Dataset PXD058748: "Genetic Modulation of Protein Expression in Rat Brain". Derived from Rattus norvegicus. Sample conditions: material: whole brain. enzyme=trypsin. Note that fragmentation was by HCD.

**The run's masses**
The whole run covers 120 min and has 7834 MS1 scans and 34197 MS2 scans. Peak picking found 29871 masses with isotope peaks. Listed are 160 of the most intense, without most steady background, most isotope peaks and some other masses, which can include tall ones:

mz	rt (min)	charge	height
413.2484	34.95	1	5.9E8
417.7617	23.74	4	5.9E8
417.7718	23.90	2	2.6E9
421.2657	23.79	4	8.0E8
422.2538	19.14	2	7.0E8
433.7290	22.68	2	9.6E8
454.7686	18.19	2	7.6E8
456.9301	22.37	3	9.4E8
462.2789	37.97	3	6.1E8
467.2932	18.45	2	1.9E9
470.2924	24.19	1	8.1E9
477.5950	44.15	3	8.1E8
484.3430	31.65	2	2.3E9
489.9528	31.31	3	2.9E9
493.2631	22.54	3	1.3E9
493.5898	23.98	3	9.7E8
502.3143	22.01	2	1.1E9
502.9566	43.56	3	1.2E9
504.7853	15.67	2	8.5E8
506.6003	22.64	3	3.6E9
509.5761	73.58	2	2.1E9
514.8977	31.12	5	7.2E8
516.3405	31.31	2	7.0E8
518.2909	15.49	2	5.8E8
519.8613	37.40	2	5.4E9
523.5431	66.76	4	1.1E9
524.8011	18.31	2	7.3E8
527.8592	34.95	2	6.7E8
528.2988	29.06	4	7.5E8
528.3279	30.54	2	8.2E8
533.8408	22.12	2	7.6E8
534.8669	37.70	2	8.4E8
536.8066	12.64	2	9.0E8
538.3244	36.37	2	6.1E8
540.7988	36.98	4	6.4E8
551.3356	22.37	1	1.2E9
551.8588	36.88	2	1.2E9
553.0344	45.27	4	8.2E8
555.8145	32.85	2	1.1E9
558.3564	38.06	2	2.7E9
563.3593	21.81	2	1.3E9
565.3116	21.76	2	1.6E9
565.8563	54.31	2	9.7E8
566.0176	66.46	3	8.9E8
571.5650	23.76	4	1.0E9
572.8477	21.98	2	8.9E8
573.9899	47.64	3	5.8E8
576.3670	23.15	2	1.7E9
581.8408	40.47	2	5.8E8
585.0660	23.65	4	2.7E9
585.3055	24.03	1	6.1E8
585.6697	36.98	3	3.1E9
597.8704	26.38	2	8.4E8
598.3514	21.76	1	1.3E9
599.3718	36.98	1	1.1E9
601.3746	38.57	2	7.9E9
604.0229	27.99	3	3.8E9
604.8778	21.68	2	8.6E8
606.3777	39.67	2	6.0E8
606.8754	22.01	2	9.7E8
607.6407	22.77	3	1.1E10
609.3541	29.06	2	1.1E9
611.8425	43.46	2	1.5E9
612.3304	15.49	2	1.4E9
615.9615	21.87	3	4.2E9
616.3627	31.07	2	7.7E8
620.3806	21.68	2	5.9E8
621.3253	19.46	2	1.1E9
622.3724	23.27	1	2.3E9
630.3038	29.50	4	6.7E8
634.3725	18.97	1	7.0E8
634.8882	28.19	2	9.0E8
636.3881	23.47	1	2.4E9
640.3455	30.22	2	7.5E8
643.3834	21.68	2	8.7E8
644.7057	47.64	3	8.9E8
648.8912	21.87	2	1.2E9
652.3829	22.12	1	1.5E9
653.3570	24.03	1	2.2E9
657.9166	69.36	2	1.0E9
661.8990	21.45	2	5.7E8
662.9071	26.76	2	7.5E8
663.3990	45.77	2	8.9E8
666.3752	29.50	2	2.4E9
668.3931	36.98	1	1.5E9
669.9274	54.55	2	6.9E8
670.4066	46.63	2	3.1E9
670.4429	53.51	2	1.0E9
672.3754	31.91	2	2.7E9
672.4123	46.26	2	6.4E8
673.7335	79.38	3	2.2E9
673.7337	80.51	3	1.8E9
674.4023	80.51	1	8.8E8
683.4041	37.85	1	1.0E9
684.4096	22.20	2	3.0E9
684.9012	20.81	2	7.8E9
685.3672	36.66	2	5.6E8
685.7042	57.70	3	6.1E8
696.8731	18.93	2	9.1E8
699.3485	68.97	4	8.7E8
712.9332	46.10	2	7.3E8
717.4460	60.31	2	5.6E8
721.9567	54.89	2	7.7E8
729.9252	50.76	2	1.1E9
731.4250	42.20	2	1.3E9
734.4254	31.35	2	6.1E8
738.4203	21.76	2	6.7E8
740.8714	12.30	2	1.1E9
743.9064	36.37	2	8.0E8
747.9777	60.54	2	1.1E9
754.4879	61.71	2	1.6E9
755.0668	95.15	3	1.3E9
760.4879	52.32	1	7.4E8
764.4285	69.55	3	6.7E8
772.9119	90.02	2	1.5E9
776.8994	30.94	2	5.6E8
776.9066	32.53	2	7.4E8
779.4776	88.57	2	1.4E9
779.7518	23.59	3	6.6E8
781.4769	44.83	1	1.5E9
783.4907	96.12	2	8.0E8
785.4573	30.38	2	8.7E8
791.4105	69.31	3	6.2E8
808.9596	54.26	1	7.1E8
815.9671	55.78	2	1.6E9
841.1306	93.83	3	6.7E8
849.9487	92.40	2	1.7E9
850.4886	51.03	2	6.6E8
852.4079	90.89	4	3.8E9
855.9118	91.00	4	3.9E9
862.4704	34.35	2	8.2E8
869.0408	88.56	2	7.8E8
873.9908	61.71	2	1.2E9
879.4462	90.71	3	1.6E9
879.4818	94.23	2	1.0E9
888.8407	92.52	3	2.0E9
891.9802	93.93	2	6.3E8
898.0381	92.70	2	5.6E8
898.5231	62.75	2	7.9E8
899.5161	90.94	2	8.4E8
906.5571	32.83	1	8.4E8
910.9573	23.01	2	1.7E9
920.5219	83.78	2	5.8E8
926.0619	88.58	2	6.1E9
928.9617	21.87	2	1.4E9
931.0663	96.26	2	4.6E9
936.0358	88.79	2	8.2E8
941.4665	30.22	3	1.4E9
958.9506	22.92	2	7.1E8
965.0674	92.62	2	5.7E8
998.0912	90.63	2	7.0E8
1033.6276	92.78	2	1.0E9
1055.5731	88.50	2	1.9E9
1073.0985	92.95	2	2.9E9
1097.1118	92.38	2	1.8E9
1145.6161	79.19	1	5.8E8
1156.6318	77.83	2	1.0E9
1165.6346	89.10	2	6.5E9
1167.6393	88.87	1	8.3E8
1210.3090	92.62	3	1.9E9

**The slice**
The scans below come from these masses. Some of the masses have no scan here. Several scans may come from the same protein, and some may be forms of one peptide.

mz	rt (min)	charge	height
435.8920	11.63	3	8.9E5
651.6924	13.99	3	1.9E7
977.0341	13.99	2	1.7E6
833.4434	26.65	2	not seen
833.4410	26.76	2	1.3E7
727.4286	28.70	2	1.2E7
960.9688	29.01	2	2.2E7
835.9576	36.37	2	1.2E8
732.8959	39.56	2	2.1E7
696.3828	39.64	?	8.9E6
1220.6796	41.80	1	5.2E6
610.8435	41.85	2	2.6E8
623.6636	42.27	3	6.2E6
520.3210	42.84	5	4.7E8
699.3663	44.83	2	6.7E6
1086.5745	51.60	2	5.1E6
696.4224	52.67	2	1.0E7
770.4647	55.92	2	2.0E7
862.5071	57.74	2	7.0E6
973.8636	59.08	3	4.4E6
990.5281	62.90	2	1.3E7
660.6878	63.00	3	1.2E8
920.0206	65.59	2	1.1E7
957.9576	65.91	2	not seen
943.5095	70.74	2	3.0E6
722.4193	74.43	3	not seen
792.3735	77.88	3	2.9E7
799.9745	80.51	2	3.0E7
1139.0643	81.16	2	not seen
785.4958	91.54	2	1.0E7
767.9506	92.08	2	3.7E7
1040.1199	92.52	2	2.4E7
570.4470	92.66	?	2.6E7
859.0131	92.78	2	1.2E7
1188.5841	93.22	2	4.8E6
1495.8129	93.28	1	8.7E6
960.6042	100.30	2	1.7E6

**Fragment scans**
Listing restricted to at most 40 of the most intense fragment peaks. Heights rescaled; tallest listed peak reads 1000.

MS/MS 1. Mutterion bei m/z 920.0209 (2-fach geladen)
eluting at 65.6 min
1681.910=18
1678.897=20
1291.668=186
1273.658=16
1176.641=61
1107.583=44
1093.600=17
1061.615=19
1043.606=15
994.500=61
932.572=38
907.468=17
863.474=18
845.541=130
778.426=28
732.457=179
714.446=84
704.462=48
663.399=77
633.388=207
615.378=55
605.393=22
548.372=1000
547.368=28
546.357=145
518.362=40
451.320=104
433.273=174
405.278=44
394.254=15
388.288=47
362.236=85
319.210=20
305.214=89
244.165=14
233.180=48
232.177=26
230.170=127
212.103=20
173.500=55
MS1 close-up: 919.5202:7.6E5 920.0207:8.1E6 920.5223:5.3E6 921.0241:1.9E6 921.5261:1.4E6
Leading candidate: [TMTpro]-GALSVISEDDPK[TMTpro] [99%]
Explained peaks: 451.32 [y1], 548.37 [y2], 663.40 [y3], 778.43 [y4], 907.47 [y5], 994.50 [y6], 1107.58 [y7], 362.24 [b1], 433.27 [b2], 546.36 [b3], 633.39 [b4], 732.46 [b5], 845.54 [b6], 932.57 [b7], 1061.62 [b8], 1176.64 [b9], 1291.67 [b10], 615.38 [b4-H2O], 714.45 [b5-H2O], 1043.61 [b8-H2O], 1273.66 [b10-H2O], 405.28 [a2], 518.36 [a3], 605.39 [a4], 704.46 [a5], 305.21 [tag ion]

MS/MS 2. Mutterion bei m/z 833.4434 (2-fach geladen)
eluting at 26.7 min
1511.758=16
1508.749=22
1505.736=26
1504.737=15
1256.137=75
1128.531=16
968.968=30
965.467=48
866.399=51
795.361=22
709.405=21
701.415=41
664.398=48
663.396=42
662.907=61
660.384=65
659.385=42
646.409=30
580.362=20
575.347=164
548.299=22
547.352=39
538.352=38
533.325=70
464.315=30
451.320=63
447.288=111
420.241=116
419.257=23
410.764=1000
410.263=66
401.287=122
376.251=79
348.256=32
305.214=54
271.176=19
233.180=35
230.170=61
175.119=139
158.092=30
Leading candidate: [TMTpro]-NEC[Carbamidomethyl]SAVYSK[TMTpro] [90%]
Explained peaks: 451.32 [y1], 538.35 [y2], 701.42 [y3], 419.26 [b1], 548.30 [b2], 795.36 [b4], 866.40 [b5], 965.47 [b6], 1128.53 [b7], 305.21 [tag ion]

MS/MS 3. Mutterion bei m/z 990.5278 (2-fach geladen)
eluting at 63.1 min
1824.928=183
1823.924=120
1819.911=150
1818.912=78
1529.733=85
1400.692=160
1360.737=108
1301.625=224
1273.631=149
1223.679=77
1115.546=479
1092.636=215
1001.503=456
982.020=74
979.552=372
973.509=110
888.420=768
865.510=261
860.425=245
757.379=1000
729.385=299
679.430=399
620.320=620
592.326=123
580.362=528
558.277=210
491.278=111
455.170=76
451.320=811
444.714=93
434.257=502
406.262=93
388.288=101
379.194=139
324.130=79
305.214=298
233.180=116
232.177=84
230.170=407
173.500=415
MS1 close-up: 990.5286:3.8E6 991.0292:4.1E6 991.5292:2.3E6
Leading candidate: [TMTpro]-EGEHMINWVEK[TMTpro] [99%]
Explained peaks: 451.32 [y1], 580.36 [y2], 679.43 [y3], 865.51 [y4], 979.55 [y5], 1092.64 [y6], 1223.68 [y7], 1360.74 [y8], 434.26 [b1], 491.28 [b2], 620.32 [b3], 757.38 [b4], 888.42 [b5], 444.71 [b5++], 1001.50 [b6], 1115.55 [b7], 558.28 [b7++], 1301.63 [b8], 1400.69 [b9], 1529.73 [b10], 406.26 [a1], 592.33 [a3], 729.39 [a4], 860.43 [a5], 973.51 [a6], 1273.63 [a8], 982.02 [prec-NH3++], 324.13 [internal-GEH], 455.17 [internal-GEHM], 305.21 [tag ion]

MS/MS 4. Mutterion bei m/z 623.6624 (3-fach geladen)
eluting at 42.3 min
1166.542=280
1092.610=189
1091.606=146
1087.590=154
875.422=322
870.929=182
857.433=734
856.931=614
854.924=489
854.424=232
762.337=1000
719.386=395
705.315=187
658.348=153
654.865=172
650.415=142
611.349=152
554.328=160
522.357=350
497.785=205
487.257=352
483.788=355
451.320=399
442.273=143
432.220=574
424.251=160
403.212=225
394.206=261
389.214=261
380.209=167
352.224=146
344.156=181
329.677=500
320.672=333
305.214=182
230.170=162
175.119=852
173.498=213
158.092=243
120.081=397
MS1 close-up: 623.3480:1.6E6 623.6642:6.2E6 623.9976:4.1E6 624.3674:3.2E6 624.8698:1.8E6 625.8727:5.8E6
Leading candidate: [TMTpro]-RLEGSFLGGSEAGER [99%]
Explained peaks: 175.12 [y1], 432.22 [y4], 705.32 [y7], 762.34 [y8], 875.42 [y9], 1166.54 [y12], 352.22 [b3++], 424.25 [b5++], 497.79 [b6++], 554.33 [b7++], 611.35 [b9++], 654.87 [b10++], 719.39 [b11++], 158.09 [y1-NH3], 344.16 [y3-NH3], 120.08 [imm(F)], 305.21 [tag ion]

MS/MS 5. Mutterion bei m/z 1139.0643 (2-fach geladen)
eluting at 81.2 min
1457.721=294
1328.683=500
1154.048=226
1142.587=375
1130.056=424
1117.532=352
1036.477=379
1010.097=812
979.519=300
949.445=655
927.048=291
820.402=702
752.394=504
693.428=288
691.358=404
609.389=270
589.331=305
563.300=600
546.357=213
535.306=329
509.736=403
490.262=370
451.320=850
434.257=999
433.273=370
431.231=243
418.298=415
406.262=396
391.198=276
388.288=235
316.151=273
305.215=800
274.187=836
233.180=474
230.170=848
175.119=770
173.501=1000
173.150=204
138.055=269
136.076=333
Leading candidate: [TMTpro]-EEQEESVYNLYVSEVR [99%]
Explained peaks: 175.12 [y1], 274.19 [y2], 490.26 [y4], 589.33 [y5], 752.39 [y6], 979.52 [y8], 1142.59 [y9], 1328.68 [y11], 1457.72 [y12], 434.26 [b1], 563.30 [b2], 691.36 [b3], 820.40 [b4], 949.45 [b5], 1036.48 [b6], 1117.53 [b7-H2O], 406.26 [a1], 535.31 [a2], 1130.06 [prec-H2O++], 316.15 [internal-ESV], 391.20 [internal-YNL], 136.08 [imm(Y)], 305.22 [tag ion]

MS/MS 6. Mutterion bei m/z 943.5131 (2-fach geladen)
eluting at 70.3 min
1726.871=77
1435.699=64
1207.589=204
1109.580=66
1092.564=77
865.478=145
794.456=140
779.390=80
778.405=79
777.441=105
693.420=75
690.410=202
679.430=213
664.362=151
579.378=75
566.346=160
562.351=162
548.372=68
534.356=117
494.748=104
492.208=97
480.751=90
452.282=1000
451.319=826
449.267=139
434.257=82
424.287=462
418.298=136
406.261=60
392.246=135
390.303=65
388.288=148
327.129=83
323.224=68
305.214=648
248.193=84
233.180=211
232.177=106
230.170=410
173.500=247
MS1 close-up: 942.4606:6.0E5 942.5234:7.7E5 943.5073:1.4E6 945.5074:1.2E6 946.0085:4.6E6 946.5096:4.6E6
Leading candidate: [TMTpro]-SGLQSWEDIDK[TMTpro] [99%]
Explained peaks: 451.32 [y1], 566.35 [y2], 679.43 [y3], 794.46 [y4], 1109.58 [y6], 392.25 [b1], 449.27 [b2], 562.35 [b3], 690.41 [b4], 777.44 [b5], 1092.56 [b7], 1207.59 [b8], 1435.70 [b10], 534.36 [a3], 305.21 [tag ion]

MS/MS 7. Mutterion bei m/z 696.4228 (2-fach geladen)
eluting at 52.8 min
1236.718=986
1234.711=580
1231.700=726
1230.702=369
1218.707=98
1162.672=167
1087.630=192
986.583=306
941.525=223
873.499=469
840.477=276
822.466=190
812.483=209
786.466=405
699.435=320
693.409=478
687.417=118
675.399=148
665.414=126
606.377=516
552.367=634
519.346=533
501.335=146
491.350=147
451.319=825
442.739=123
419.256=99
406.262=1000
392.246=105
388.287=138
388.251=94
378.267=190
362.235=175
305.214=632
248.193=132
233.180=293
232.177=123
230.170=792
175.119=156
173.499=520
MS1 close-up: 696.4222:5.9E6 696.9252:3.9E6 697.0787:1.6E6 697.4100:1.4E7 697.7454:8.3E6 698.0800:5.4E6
Leading candidate: [TMTpro]-TLSSFTK[TMTpro] [99%]
Explained peaks: 451.32 [y1], 552.37 [y2], 699.44 [y3], 786.47 [y4], 873.50 [y5], 986.58 [y6], 406.26 [b1], 519.35 [b2], 606.38 [b3], 693.41 [b4], 840.48 [b5], 941.53 [b6], 501.34 [b2-H2O], 675.40 [b4-H2O], 822.47 [b5-H2O], 378.27 [a1], 491.35 [a2], 665.41 [a4], 812.48 [a5], 687.42 [prec-H2O++], 305.21 [tag ion]

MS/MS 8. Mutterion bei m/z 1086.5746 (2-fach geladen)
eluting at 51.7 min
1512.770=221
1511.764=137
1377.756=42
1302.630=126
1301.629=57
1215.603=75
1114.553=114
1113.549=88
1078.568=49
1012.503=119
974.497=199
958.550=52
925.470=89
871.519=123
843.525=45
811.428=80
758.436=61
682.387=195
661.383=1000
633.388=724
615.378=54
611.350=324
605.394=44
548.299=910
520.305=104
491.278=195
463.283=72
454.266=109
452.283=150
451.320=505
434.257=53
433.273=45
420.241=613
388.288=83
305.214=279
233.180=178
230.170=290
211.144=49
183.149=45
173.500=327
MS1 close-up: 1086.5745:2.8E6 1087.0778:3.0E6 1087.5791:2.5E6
Leading candidate: [TMTpro]-DAGLPLSTTSNEAC[Carbamidomethyl]K[TMTpro] [99%]
Explained peaks: 451.32 [y1], 611.35 [y2], 682.39 [y3], 811.43 [y4], 925.47 [y5], 1012.50 [y6], 1113.55 [y7], 1301.63 [y9], 1511.76 [y11], 420.24 [b1], 491.28 [b2], 548.30 [b3], 661.38 [b4], 758.44 [b5], 871.52 [b6], 958.55 [b7], 463.28 [a2], 520.31 [a3], 633.39 [a4], 843.53 [a6], 183.15 [internal-LP-CO], 211.14 [internal-LP], 305.21 [tag ion], 1114.55 [y7 M+1], 1512.77 [y11 M+1]

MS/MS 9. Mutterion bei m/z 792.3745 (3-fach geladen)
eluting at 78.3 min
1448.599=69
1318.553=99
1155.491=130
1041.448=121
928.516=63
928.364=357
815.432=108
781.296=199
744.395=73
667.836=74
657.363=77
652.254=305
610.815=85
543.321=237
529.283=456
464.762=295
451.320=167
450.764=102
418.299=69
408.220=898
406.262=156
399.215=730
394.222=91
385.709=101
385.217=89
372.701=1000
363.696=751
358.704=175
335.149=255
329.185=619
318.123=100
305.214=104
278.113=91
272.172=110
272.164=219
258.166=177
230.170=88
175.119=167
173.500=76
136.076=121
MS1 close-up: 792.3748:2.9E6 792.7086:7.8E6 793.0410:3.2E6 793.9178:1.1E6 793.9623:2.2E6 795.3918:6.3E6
Leading candidate: [TMTpro]-THNSALEYNIFEGMEC[Carbamidomethyl]R [99%]
Explained peaks: 175.12 [y1], 335.15 [y2], 652.25 [y5], 781.30 [y6], 928.36 [y7], 1041.45 [y8], 1155.49 [y9], 1318.55 [y10], 406.26 [b1], 543.32 [b2], 272.16 [b2++], 657.36 [b3], 329.19 [b3++], 744.40 [b4], 372.70 [b4++], 815.43 [b5], 408.22 [b5++], 928.52 [b6], 464.76 [b6++], 529.28 [b7++], 610.82 [b8++], 667.84 [b9++], 318.12 [y2-NH3], 363.70 [b4-H2O++], 399.22 [b5-H2O++], 278.11 [internal-YN], 136.08 [imm(Y)], 305.21 [tag ion]

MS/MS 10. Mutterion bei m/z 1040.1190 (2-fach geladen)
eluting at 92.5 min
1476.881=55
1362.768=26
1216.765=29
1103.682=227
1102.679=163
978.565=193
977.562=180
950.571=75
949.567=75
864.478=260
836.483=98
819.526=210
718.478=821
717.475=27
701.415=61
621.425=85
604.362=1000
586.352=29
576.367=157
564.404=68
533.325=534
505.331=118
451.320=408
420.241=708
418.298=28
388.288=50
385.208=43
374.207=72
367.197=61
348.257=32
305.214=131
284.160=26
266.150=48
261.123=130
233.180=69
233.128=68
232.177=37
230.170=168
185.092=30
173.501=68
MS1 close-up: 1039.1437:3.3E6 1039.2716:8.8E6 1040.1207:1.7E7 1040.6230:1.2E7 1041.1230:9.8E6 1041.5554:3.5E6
Leading candidate: [TMTpro]-DLAPYLPSVTPGLK[TMTpro] [99%]
Explained peaks: 451.32 [y1], 564.40 [y2], 621.43 [y3], 718.48 [y4], 819.53 [y5], 1102.68 [y8], 420.24 [b1], 533.33 [b2], 604.36 [b3], 701.42 [b4], 864.48 [b5], 977.56 [b6], 586.35 [b3-H2O], 505.33 [a2], 576.37 [a3], 836.48 [a5], 949.57 [a6], 185.09 [internal-PS], 233.13 [internal-PY-CO], 261.12 [internal-PY], 266.15 [internal-PSV-H2O], 284.16 [internal-PSV], 374.21 [internal-PYL], 385.21 [internal-PSVT], 305.21 [tag ion], 950.57 [a6 M+1], 978.57 [b6 M+1]

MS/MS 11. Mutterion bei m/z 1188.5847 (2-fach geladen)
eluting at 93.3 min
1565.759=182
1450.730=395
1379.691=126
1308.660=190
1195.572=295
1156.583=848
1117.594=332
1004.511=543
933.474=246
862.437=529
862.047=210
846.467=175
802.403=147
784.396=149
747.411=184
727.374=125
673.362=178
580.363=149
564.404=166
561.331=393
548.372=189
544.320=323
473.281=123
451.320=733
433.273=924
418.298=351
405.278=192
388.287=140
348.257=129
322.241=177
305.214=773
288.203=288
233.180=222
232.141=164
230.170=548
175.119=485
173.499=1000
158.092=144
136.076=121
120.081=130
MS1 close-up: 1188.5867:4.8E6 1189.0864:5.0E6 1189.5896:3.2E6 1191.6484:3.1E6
Leading candidate: [TMTpro]-QQWDAAIYFM[Oxidation]EEALQGR [99%]
Explained peaks: 175.12 [y1], 232.14 [y2], 473.28 [y4], 544.32 [y5], 673.36 [y6], 802.40 [y7], 433.27 [b1], 561.33 [b2], 747.41 [b3], 862.44 [b4], 933.47 [b5], 1004.51 [b6], 1117.59 [b7], 158.09 [y1-NH3], 784.40 [y7-H2O], 1195.57 [y10-CH4SO], 1308.66 [y11-CH4SO], 1379.69 [y12-CH4SO], 1450.73 [y13-CH4SO], 1565.76 [y14-CH4SO], 405.28 [a1], 1156.58 [prec-CH4SO++], 120.08 [imm(F)], 136.08 [imm(Y)], 305.21 [tag ion]

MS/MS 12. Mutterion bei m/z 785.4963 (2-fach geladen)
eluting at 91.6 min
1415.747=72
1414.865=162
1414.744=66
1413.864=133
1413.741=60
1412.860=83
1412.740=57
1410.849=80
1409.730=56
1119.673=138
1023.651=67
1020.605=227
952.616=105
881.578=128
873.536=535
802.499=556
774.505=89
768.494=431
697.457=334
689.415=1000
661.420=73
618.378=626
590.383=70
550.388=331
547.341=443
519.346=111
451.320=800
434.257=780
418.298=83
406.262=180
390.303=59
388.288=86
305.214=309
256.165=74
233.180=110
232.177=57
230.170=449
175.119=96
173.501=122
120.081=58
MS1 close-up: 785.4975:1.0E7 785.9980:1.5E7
Leading candidate: [TMTpro]-ELAAIAFVK[TMTpro] [99%]
Explained peaks: 451.32 [y1], 550.39 [y2], 697.46 [y3], 768.49 [y4], 881.58 [y5], 952.62 [y6], 1023.65 [y7], 434.26 [b1], 547.34 [b2], 618.38 [b3], 689.42 [b4], 802.50 [b5], 873.54 [b6], 1020.61 [b7], 1119.67 [b8], 406.26 [a1], 519.35 [a2], 590.38 [a3], 661.42 [a4], 774.51 [a5], 256.17 [internal-LAA], 120.08 [imm(F)], 305.21 [tag ion]

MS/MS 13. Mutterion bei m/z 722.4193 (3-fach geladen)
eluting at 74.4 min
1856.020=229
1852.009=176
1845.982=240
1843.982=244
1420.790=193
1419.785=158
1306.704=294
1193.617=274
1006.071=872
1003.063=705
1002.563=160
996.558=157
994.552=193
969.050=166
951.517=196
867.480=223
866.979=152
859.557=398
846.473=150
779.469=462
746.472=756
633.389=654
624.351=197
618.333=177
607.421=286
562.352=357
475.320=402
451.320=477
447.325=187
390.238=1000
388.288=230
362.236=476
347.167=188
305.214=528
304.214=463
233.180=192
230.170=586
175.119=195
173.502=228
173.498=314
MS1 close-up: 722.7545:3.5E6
Leading candidate: [TMTpro]-GISALLLNQGDGDRK[TMTpro] [99%]
Explained peaks: 451.32 [y1], 607.42 [y2], 304.21 [y2++], 779.47 [y4], 390.24 [y4++], 951.52 [y6], 1193.62 [y8], 1306.70 [y9], 1419.79 [y10], 362.24 [b1], 475.32 [b2], 562.35 [b3], 633.39 [b4], 746.47 [b5], 859.56 [b6], 447.33 [a2], 305.21 [tag ion], 1420.79 [y10 M+1]

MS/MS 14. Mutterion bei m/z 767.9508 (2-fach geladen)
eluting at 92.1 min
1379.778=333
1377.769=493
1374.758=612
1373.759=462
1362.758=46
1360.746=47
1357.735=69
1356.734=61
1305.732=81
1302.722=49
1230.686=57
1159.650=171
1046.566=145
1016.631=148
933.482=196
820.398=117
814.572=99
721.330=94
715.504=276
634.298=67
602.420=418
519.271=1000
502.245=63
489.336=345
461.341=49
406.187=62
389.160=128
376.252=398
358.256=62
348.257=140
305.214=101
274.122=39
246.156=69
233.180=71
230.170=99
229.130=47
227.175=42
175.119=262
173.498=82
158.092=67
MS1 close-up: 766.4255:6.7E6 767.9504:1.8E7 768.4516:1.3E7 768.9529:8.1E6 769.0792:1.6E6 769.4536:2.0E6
Leading candidate: [TMTpro]-ALILVSDLC[Carbamidomethyl]AR [99%]
Explained peaks: 175.12 [y1], 246.16 [y2], 406.19 [y3], 519.27 [y4], 634.30 [y5], 721.33 [y6], 820.40 [y7], 933.48 [y8], 1046.57 [y9], 1159.65 [y10], 376.25 [b1], 489.34 [b2], 602.42 [b3], 715.50 [b4], 814.57 [b5], 1016.63 [b7], 158.09 [y1-NH3], 229.13 [y2-NH3], 389.16 [y3-NH3], 502.25 [y4-NH3], 348.26 [a1], 461.34 [a2], 227.18 [internal-LI], 274.12 [internal-LC[Carbamidomethyl]], 305.21 [tag ion]

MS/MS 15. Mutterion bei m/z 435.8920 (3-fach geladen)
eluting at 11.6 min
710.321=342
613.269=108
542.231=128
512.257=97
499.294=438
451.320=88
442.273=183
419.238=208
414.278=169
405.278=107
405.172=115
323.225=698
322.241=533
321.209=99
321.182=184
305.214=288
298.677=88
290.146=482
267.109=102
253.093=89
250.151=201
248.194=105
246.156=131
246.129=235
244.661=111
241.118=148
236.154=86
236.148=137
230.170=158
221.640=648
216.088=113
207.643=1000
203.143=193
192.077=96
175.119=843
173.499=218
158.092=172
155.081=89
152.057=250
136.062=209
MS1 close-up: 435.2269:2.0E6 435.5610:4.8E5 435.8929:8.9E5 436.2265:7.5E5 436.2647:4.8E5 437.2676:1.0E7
Leading candidate: [TMTpro]-HGPPAHDDR [99%]
Explained peaks: 175.12 [y1], 290.15 [y2], 405.17 [y3], 542.23 [y4], 613.27 [y5], 710.32 [y6], 442.27 [b1], 221.64 [b1++], 499.29 [b2], 250.15 [b2++], 298.68 [b3++], 158.09 [y1-NH3], 414.28 [a1], 155.08 [internal-GP], 253.09 [internal-HD], 305.21 [tag ion]

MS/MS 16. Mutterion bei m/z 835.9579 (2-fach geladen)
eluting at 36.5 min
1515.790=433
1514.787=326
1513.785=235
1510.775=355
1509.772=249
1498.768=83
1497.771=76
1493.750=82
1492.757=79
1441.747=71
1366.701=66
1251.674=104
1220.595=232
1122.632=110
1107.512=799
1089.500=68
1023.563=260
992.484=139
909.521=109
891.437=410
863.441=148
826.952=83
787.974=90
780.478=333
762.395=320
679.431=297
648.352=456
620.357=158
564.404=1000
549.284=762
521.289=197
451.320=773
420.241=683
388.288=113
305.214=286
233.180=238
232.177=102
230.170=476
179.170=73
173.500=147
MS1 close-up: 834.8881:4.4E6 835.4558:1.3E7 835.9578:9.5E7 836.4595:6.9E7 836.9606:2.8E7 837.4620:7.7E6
Leading candidate: [TMTpro]-DEVNETDLK[TMTpro] [99%]
Explained peaks: 451.32 [y1], 564.40 [y2], 679.43 [y3], 780.48 [y4], 909.52 [y5], 1023.56 [y6], 1122.63 [y7], 1251.67 [y8], 420.24 [b1], 549.28 [b2], 648.35 [b3], 762.40 [b4], 891.44 [b5], 992.48 [b6], 1107.51 [b7], 1220.60 [b8], 1089.50 [b7-H2O], 521.29 [a2], 620.36 [a3], 863.44 [a5], 826.95 [prec-H2O++], 305.21 [tag ion]

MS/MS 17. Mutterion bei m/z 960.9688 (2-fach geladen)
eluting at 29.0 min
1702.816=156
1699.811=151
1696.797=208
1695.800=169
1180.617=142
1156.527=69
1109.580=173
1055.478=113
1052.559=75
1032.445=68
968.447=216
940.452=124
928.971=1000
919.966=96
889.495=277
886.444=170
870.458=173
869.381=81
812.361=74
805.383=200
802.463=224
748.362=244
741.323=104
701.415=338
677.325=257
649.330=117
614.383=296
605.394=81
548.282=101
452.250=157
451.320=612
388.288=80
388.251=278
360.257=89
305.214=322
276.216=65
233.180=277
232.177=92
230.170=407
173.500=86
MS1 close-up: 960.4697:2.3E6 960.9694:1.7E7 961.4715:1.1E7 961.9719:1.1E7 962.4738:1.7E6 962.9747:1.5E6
Leading candidate: [TMTpro]-M[Oxidation]C[Carbamidomethyl]EAGYSTSYK[TMTpro] [99%]
Explained peaks: 451.32 [y1], 614.38 [y2], 701.42 [y3], 802.46 [y4], 889.50 [y5], 1052.56 [y6], 1109.58 [y7], 1180.62 [y8], 452.25 [b1], 741.32 [b3], 812.36 [b4], 869.38 [b5], 1032.45 [b6], 548.28 [b2-CH4SO], 677.33 [b3-CH4SO], 748.36 [b4-CH4SO], 805.38 [b5-CH4SO], 968.45 [b6-CH4SO], 1055.48 [b7-CH4SO], 1156.53 [b8-CH4SO], 928.97 [prec-CH4SO++], 305.21 [tag ion]

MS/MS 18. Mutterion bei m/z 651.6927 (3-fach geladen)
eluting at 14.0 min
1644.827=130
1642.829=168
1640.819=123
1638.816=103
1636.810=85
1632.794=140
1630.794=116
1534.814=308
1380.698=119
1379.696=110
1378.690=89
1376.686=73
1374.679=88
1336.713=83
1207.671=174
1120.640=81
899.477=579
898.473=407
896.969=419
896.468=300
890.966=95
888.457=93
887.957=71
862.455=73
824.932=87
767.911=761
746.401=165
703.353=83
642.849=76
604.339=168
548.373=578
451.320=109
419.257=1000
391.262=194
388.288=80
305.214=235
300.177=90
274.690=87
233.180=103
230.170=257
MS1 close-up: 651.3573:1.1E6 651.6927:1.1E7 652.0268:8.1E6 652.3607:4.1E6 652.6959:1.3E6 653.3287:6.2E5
Leading candidate: [TMTpro]-NPTESSGNTGRPK[TMTpro] [99%]
Explained peaks: 451.32 [y1], 548.37 [y2], 274.69 [y2++], 1120.64 [y8], 1207.67 [y9], 604.34 [y9++], 1336.71 [y10], 1534.81 [y12], 767.91 [y12++], 419.26 [b1], 746.40 [b4], 703.35 [b11++], 391.26 [a1], 305.21 [tag ion]

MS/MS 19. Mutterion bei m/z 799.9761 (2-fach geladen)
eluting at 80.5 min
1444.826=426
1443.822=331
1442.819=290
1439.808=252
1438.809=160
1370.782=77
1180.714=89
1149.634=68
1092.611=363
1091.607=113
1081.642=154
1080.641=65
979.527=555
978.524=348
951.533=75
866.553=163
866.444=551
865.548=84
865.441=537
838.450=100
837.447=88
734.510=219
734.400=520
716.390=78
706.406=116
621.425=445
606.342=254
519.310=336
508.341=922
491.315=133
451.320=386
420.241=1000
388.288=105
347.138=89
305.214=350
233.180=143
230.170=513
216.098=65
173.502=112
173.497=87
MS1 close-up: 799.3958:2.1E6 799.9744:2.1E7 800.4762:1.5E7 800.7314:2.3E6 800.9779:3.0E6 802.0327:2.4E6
Leading candidate: [TMTpro]-DVSQMLLGK[TMTpro] [99%]
Explained peaks: 451.32 [y1], 508.34 [y2], 621.43 [y3], 734.51 [y4], 865.55 [y5], 1080.64 [y7], 420.24 [b1], 519.31 [b2], 606.34 [b3], 734.40 [b4], 865.44 [b5], 978.52 [b6], 1091.61 [b7], 716.39 [b4-H2O], 491.32 [a2], 706.41 [a4], 837.45 [a5], 216.10 [internal-SQ], 347.14 [internal-SQM], 305.21 [tag ion], 866.44 [b5 M+1]

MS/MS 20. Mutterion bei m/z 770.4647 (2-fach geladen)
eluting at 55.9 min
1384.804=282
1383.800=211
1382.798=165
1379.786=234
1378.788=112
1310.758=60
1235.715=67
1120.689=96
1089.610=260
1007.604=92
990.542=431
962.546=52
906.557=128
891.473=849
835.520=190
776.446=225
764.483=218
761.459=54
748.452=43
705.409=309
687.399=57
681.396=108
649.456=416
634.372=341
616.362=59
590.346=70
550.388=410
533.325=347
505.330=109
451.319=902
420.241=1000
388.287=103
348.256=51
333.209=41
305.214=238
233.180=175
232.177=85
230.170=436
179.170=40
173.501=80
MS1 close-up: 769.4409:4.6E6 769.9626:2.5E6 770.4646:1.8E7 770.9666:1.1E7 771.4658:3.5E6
Leading candidate: [TMTpro]-DLTAADVVK[TMTpro] [99%]
Explained peaks: 451.32 [y1], 550.39 [y2], 649.46 [y3], 764.48 [y4], 835.52 [y5], 906.56 [y6], 1007.60 [y7], 1120.69 [y8], 420.24 [b1], 533.33 [b2], 634.37 [b3], 705.41 [b4], 776.45 [b5], 891.47 [b6], 990.54 [b7], 1089.61 [b8], 616.36 [b3-H2O], 687.40 [b4-H2O], 505.33 [a2], 748.45 [a5], 962.55 [a7], 761.46 [prec-H2O++], 305.21 [tag ion]

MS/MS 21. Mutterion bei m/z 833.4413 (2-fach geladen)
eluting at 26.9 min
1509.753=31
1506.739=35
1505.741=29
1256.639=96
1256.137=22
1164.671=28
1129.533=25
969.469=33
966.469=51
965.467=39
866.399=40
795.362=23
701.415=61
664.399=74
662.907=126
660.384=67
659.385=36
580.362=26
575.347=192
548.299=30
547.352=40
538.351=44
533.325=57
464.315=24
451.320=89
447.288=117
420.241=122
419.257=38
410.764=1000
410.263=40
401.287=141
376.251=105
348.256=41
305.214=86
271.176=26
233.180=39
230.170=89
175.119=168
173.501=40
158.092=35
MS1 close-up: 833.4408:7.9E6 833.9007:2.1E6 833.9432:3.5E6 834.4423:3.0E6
The same precursor as scan 2 and at about the same time. Shared peaks include scan 2's b1, b2, b4, b5, b6, y1, y2 and y3.
Leading candidate: [TMTpro]-NEC[Carbamidomethyl]SAVYSK[TMTpro] [90%]
Explained peaks: 451.32 [y1], 538.35 [y2], 701.42 [y3], 419.26 [b1], 548.30 [b2], 795.36 [b4], 866.40 [b5], 965.47 [b6], 305.21 [tag ion]

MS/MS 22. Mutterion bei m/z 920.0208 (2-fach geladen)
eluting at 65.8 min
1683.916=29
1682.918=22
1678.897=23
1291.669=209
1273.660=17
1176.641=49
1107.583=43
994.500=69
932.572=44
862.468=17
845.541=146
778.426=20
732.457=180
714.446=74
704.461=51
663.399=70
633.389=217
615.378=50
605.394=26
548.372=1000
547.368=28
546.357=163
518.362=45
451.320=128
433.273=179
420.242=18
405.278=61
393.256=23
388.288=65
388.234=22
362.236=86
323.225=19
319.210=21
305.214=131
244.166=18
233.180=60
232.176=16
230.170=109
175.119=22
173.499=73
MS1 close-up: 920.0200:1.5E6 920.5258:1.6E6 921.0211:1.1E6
Same precursor as scan 1 and at about the same time. Shared peaks include scan 1's b9, b10, y1, y2, y3, y4, y6 and y7.
Leading candidate: [TMTpro]-GALSVISEDDPK[TMTpro] [99%]
Explained peaks: 451.32 [y1], 548.37 [y2], 663.40 [y3], 778.43 [y4], 994.50 [y6], 1107.58 [y7], 362.24 [b1], 433.27 [b2], 546.36 [b3], 633.39 [b4], 732.46 [b5], 845.54 [b6], 932.57 [b7], 1176.64 [b9], 1291.67 [b10], 615.38 [b4-H2O], 714.45 [b5-H2O], 1273.66 [b10-H2O], 405.28 [a2], 518.36 [a3], 605.39 [a4], 704.46 [a5], 305.21 [tag ion]

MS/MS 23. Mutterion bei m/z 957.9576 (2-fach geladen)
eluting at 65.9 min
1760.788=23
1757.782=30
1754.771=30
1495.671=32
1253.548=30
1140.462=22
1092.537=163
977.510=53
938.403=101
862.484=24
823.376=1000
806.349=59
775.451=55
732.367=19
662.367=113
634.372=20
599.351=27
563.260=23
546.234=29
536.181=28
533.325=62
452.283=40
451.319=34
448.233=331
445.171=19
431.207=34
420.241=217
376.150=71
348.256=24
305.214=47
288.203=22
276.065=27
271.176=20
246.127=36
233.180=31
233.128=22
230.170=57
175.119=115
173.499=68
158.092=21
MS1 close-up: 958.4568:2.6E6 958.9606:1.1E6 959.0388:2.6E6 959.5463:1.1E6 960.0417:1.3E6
Leading candidate: [TMTpro]-DIELSDDPYDC[Carbamidomethyl]IR [99%]
Explained peaks: 175.12 [y1], 288.20 [y2], 448.23 [y3], 563.26 [y4], 823.38 [y6], 938.40 [y7], 1140.46 [y9], 1253.55 [y10], 1495.67 [y12], 420.24 [b1], 533.33 [b2], 662.37 [b3], 775.45 [b4], 862.48 [b5], 977.51 [b6], 1092.54 [b7], 158.09 [y1-NH3], 271.18 [y2-NH3], 431.21 [y3-NH3], 546.23 [y4-NH3], 806.35 [y6-NH3], 634.37 [a3], 276.07 [internal-DC[Carbamidomethyl]], 376.15 [internal-DPY], 536.18 [internal-PYDC[Carbamidomethyl]], 305.21 [tag ion]

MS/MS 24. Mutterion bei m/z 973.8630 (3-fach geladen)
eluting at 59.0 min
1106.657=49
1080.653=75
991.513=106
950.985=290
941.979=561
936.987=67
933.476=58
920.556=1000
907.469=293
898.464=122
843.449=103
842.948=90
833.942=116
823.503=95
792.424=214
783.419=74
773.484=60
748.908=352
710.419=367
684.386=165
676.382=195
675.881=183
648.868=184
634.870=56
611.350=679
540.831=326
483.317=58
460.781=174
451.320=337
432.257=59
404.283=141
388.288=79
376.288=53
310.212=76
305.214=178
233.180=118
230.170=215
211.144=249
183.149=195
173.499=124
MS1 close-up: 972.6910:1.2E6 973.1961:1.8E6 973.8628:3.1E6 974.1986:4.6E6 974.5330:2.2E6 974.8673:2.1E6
Leading candidate: [TMTpro]-VK[TMTpro]EDSEAESTESVPLVC[Carbamidomethyl]K[TMTpro] [99%]
Explained peaks: 451.32 [y1], 611.35 [y2], 710.42 [y3], 823.50 [y4], 920.56 [y5], 460.78 [y5++], 1106.66 [y7], 404.28 [b1], 483.32 [b3++], 1080.65 [b4], 540.83 [b4++], 648.87 [b6++], 684.39 [b7++], 748.91 [b8++], 792.42 [b9++], 842.95 [b10++], 907.47 [b11++], 950.99 [b12++], 783.42 [b9-H2O++], 833.94 [b10-H2O++], 898.46 [b11-H2O++], 941.98 [b12-H2O++], 991.51 [b13-H2O++], 376.29 [a1], 183.15 [internal-PL-CO], 211.14 [internal-PL], 310.21 [internal-VPL], 305.21 [tag ion], 843.45 [b10++ M+1]

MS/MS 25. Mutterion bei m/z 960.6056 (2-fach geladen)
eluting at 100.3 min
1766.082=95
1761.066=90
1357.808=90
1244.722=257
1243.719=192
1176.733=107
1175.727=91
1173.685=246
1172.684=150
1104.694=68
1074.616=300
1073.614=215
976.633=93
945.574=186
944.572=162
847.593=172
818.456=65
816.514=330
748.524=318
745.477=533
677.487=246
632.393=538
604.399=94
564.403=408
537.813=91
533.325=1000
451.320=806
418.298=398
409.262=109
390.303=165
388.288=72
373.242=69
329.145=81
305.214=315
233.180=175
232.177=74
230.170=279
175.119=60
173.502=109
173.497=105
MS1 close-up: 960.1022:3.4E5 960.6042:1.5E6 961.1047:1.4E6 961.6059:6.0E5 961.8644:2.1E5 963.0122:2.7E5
Leading candidate: [TMTpro]-LDVLAQEVALLK[TMTpro] [99%]
Explained peaks: 451.32 [y1], 564.40 [y2], 677.49 [y3], 748.52 [y4], 847.59 [y5], 976.63 [y6], 1104.69 [y7], 1175.73 [y8], 418.30 [b1], 533.33 [b2], 632.39 [b3], 745.48 [b4], 816.51 [b5], 944.57 [b6], 1073.61 [b7], 1172.68 [b8], 1243.72 [b9], 390.30 [a1], 604.40 [a3], 329.15 [internal-AQE], 305.21 [tag ion], 945.57 [b6 M+1], 1176.73 [y8 M+1], 1244.72 [b9 M+1]

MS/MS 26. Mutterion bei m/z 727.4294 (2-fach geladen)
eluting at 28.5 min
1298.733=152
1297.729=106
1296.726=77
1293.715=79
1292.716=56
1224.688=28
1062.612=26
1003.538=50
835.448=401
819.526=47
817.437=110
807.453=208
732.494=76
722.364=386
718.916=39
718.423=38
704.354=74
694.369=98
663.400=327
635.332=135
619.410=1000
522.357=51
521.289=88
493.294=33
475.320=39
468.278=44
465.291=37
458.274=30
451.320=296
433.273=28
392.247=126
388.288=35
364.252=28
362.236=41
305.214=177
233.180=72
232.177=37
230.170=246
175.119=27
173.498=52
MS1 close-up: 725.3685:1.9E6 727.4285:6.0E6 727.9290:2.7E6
Leading candidate: [TMTpro]-SENSLPAK[TMTpro] [99%]
Explained peaks: 451.32 [y1], 522.36 [y2], 619.41 [y3], 732.49 [y4], 819.53 [y5], 1062.61 [y7], 392.25 [b1], 521.29 [b2], 635.33 [b3], 722.36 [b4], 835.45 [b5], 1003.54 [b7], 704.35 [b4-H2O], 817.44 [b5-H2O], 364.25 [a1], 493.29 [a2], 694.37 [a4], 807.45 [a5], 718.42 [prec-H2O++], 718.92 [prec-NH3++], 305.21 [tag ion]

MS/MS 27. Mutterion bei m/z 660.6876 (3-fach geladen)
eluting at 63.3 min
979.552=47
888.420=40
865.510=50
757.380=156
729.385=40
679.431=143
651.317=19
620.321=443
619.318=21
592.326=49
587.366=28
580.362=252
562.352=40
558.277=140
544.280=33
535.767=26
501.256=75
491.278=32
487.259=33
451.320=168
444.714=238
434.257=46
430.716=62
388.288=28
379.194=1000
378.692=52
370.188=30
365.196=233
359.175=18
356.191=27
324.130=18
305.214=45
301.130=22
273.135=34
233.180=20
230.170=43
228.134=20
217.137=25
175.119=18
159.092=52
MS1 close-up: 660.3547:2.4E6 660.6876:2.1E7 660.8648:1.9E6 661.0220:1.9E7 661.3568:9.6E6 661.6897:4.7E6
The same neutral mass as scan 3, in a different charge state and at about the same time. Shared peaks include scan 3's b5, b5++, b7++, y1, y2, y3, y4 and y5.
Leading candidate: [TMTpro]-EGEHMINWVEK[TMTpro] [99%]
Explained peaks: 451.32 [y1], 580.36 [y2], 679.43 [y3], 865.51 [y4], 979.55 [y5], 434.26 [b1], 491.28 [b2], 620.32 [b3], 757.38 [b4], 379.19 [b4++], 888.42 [b5], 444.71 [b5++], 501.26 [b6++], 558.28 [b7++], 651.32 [b8++], 562.35 [y2-H2O], 370.19 [b4-H2O++], 592.33 [a3], 729.39 [a4], 228.13 [internal-IN], 273.14 [internal-NW-CO], 301.13 [internal-NW], 324.13 [internal-GEH], 359.18 [internal-MIN], 159.09 [imm(W)], 305.21 [tag ion]

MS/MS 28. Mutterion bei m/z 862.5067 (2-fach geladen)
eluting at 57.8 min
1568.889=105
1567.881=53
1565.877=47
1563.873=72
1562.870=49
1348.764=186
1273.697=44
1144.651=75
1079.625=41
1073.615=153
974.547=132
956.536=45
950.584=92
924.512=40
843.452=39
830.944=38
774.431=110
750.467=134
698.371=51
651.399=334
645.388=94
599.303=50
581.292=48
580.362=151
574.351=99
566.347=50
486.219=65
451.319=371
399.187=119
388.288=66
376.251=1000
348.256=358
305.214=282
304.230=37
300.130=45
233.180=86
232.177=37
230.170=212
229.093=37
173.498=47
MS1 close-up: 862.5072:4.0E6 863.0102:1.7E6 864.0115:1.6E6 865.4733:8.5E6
Leading candidate: [TMTpro]-APTAESLVAEK[TMTpro] [99%]
Explained peaks: 451.32 [y1], 580.36 [y2], 651.40 [y3], 750.47 [y4], 950.58 [y6], 1079.63 [y7], 1348.76 [y10], 376.25 [b1], 574.35 [b3], 645.39 [b4], 774.43 [b5], 974.55 [b7], 1073.62 [b8], 1144.65 [b9], 1273.70 [b10], 843.45 [b6-H2O], 956.54 [b7-H2O], 348.26 [a1], 399.19 [internal-PTAE], 486.22 [internal-PTAES], 599.30 [internal-PTAESL], 305.21 [tag ion]

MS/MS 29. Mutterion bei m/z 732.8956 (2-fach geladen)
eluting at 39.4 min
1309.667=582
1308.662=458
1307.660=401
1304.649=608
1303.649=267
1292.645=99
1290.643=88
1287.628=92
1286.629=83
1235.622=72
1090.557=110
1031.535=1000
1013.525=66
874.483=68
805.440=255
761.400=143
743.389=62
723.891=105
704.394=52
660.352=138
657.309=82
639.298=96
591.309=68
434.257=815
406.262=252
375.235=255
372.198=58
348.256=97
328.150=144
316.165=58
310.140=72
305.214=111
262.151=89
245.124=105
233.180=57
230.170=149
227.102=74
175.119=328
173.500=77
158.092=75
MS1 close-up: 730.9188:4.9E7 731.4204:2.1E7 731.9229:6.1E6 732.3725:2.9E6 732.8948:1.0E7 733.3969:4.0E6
Leading candidate: [TMTpro]-EPETLSEISR [99%]
Explained peaks: 175.12 [y1], 262.15 [y2], 375.24 [y3], 591.31 [y5], 704.39 [y6], 805.44 [y7], 1031.54 [y9], 434.26 [b1], 660.35 [b3], 761.40 [b4], 874.48 [b5], 1090.56 [b7], 158.09 [y1-NH3], 245.12 [y2-NH3], 1013.53 [y9-H2O], 743.39 [b4-H2O], 406.26 [a1], 723.89 [prec-H2O++], 227.10 [internal-PE], 310.14 [internal-PET-H2O], 328.15 [internal-PET], 657.31 [internal-PETLSE], 305.21 [tag ion]

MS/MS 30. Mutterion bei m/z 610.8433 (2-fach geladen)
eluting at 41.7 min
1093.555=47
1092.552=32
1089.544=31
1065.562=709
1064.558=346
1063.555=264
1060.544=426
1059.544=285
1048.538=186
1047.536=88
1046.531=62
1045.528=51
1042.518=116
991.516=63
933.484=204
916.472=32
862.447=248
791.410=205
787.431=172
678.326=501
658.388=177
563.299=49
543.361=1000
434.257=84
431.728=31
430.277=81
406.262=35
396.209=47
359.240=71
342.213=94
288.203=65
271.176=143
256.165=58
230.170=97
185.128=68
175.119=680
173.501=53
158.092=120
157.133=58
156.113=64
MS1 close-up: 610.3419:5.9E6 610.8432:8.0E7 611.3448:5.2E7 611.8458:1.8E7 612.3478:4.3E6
Leading candidate: [TMTpro]-EEDLAALR [99%]
Explained peaks: 175.12 [y1], 288.20 [y2], 359.24 [y3], 430.28 [y4], 543.36 [y5], 658.39 [y6], 787.43 [y7], 434.26 [b1], 563.30 [b2], 678.33 [b3], 791.41 [b4], 862.45 [b5], 933.48 [b6], 158.09 [y1-NH3], 271.18 [y2-NH3], 342.21 [y3-NH3], 406.26 [a1], 157.13 [internal-LA-CO], 185.13 [internal-LA], 256.17 [internal-LAA]

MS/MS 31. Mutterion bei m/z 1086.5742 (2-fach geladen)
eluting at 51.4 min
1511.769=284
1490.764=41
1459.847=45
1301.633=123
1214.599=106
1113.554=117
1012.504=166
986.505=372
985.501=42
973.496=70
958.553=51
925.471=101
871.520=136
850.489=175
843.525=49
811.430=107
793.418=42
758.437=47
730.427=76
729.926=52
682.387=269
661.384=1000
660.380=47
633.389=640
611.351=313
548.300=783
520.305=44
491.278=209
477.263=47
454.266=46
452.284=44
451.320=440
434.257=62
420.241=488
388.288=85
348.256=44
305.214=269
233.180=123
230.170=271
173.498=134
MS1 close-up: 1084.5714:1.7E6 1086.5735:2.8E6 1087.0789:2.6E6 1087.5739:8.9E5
The same precursor as scan 8 and at about the same time. Recurring here: scan 8's y2, y3, y4, y5, y6, y7, y9 and y11.
Leading candidate: [TMTpro]-DAGLPLSTTSNEAC[Carbamidomethyl]K[TMTpro] [99%]
Explained peaks: 451.32 [y1], 611.35 [y2], 682.39 [y3], 811.43 [y4], 925.47 [y5], 1012.50 [y6], 1113.55 [y7], 1214.60 [y8], 1301.63 [y9], 1511.77 [y11], 420.24 [b1], 491.28 [b2], 548.30 [b3], 661.38 [b4], 758.44 [b5], 871.52 [b6], 958.55 [b7], 1490.76 [b12], 793.42 [y4-H2O], 520.31 [a3], 633.39 [a4], 843.53 [a6], 305.21 [tag ion]

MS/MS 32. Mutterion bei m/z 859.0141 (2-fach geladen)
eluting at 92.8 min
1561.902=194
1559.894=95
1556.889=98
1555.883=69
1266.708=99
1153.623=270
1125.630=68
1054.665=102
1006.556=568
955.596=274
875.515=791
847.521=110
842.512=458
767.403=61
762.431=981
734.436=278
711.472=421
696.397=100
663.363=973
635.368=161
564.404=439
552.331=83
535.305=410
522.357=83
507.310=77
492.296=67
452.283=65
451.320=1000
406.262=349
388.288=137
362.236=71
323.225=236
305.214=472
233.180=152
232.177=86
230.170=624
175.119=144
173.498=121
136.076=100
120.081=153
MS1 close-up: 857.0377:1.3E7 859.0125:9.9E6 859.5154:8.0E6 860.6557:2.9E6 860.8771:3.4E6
Leading candidate: [TMTpro]-TEQVIMFLK[TMTpro] [99%]
Explained peaks: 451.32 [y1], 564.40 [y2], 711.47 [y3], 842.51 [y4], 955.60 [y5], 1054.67 [y6], 406.26 [b1], 535.31 [b2], 663.36 [b3], 762.43 [b4], 875.52 [b5], 1006.56 [b6], 1153.62 [b7], 1266.71 [b8], 507.31 [a2], 635.37 [a3], 734.44 [a4], 847.52 [a5], 1125.63 [a7], 120.08 [imm(F)], 305.21 [tag ion]

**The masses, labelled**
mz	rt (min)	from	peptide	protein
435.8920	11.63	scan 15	[TMTpro]-HGPPAHDDR	Cacna1a
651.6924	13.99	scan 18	[TMTpro]-NPTESSGNTGRPK[TMTpro]	Gpr158
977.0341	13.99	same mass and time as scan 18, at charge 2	[TMTpro]-NPTESSGNTGRPK[TMTpro]	Gpr158
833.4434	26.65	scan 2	[TMTpro]-NEC[Carbamidomethyl]SAVYSK[TMTpro]	Dst
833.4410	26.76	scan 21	[TMTpro]-NEC[Carbamidomethyl]SAVYSK[TMTpro]	Dst
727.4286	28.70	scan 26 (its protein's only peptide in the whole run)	[TMTpro]-SENSLPAK[TMTpro]	Gigyf2 (rests on one peptide)
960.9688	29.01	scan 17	[TMTpro]-M[Oxidation]C[Carbamidomethyl]EAGYSTSYK[TMTpro]	Ctsb
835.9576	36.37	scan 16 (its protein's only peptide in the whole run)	[TMTpro]-DEVNETDLK[TMTpro]	Slc3a2 (rests on one peptide)
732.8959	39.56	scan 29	[TMTpro]-EPETLSEISR	Fhip2a
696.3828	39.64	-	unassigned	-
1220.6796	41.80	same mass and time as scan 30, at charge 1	[TMTpro]-EEDLAALR	Opa1
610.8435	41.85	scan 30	[TMTpro]-EEDLAALR	Opa1
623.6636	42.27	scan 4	[TMTpro]-RLEGSFLGGSEAGER	Vgf
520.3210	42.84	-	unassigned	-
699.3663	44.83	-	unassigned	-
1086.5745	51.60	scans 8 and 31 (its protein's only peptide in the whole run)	[TMTpro]-DAGLPLSTTSNEAC[Carbamidomethyl]K[TMTpro]	Ttc38 (rests on one peptide)
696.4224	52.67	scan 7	[TMTpro]-TLSSFTK[TMTpro]	Syt3
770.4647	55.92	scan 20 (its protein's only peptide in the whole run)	[TMTpro]-DLTAADVVK[TMTpro]	Ralbp1 (rests on one peptide)
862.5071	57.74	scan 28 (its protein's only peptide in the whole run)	[TMTpro]-APTAESLVAEK[TMTpro]	Iqsec3 (rests on one peptide)
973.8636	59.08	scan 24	[TMTpro]-VK[TMTpro]EDSEAESTESVPLVC[Carbamidomethyl]K[TMTpro]	Gpr158
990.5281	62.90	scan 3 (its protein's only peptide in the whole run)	[TMTpro]-EGEHMINWVEK[TMTpro]	Atp5pb (rests on one peptide)
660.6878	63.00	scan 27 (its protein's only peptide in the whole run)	[TMTpro]-EGEHMINWVEK[TMTpro]	Atp5pb (rests on one peptide)
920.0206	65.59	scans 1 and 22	[TMTpro]-GALSVISEDDPK[TMTpro]	Fhip2a
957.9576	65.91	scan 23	[TMTpro]-DIELSDDPYDC[Carbamidomethyl]IR	Exosc7
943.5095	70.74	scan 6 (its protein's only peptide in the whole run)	[TMTpro]-SGLQSWEDIDK[TMTpro]	Tbcel (rests on one peptide)
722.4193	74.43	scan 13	[TMTpro]-GISALLLNQGDGDRK[TMTpro]	Slc8a2
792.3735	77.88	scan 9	[TMTpro]-THNSALEYNIFEGMEC[Carbamidomethyl]R	Dpysl2
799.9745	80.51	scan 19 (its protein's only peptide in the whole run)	[TMTpro]-DVSQMLLGK[TMTpro]	Swi5 (rests on one peptide)
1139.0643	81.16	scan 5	[TMTpro]-EEQEESVYNLYVSEVR	Dst
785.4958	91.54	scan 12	[TMTpro]-ELAAIAFVK[TMTpro]	Fhip2a
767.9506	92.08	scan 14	[TMTpro]-ALILVSDLC[Carbamidomethyl]AR	Syt3
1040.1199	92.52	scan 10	[TMTpro]-DLAPYLPSVTPGLK[TMTpro]	Gcn1
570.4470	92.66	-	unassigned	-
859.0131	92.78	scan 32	[TMTpro]-TEQVIMFLK[TMTpro]	Ppp6r2
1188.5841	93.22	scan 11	[TMTpro]-QQWDAAIYFM[Oxidation]EEALQGR	Opa1
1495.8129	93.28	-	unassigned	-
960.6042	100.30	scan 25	[TMTpro]-LDVLAQEVALLK[TMTpro]	Exosc7

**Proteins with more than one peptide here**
- Scans 1, 12, 22 and 29: 3 peptides of FHF complex subunit HOOK interacting protein 2A (Fhip2a, D4A3I5). These scans cover residues 216-227, 472-481 and 781-789 of its 796 residues.
- Scans 2, 5 and 21: 2 peptides of Dystonin (Dst, A0A8I5ZQD4). These scans cover residues 656-664 and 1235-1250 of its 7701 residues.
- Scans 7 and 14: 2 peptides of Synaptotagmin-3 (Syt3, P40748). These scans cover residues 13-23 and 570-576 of its 588 residues.
- Scans 11 and 30: 2 peptides of Dynamin-like GTPase OPA1, mitochondrial (Opa1, Q2TA68). These scans cover residues 353-360 and 739-755 of its 960 residues.
- Scans 18 and 24: 2 peptides of Metabotropic glycine receptor (Gpr158, D4A6L0). These scans cover residues 791-803 and 861-878 of its 1202 residues.
- Scans 23 and 25: 2 peptides of Ribosomal RNA-processing protein 42 (Exosc7, A0ABK0M8G9). These scans cover residues 179-191 and 290-301 of its 444 residues.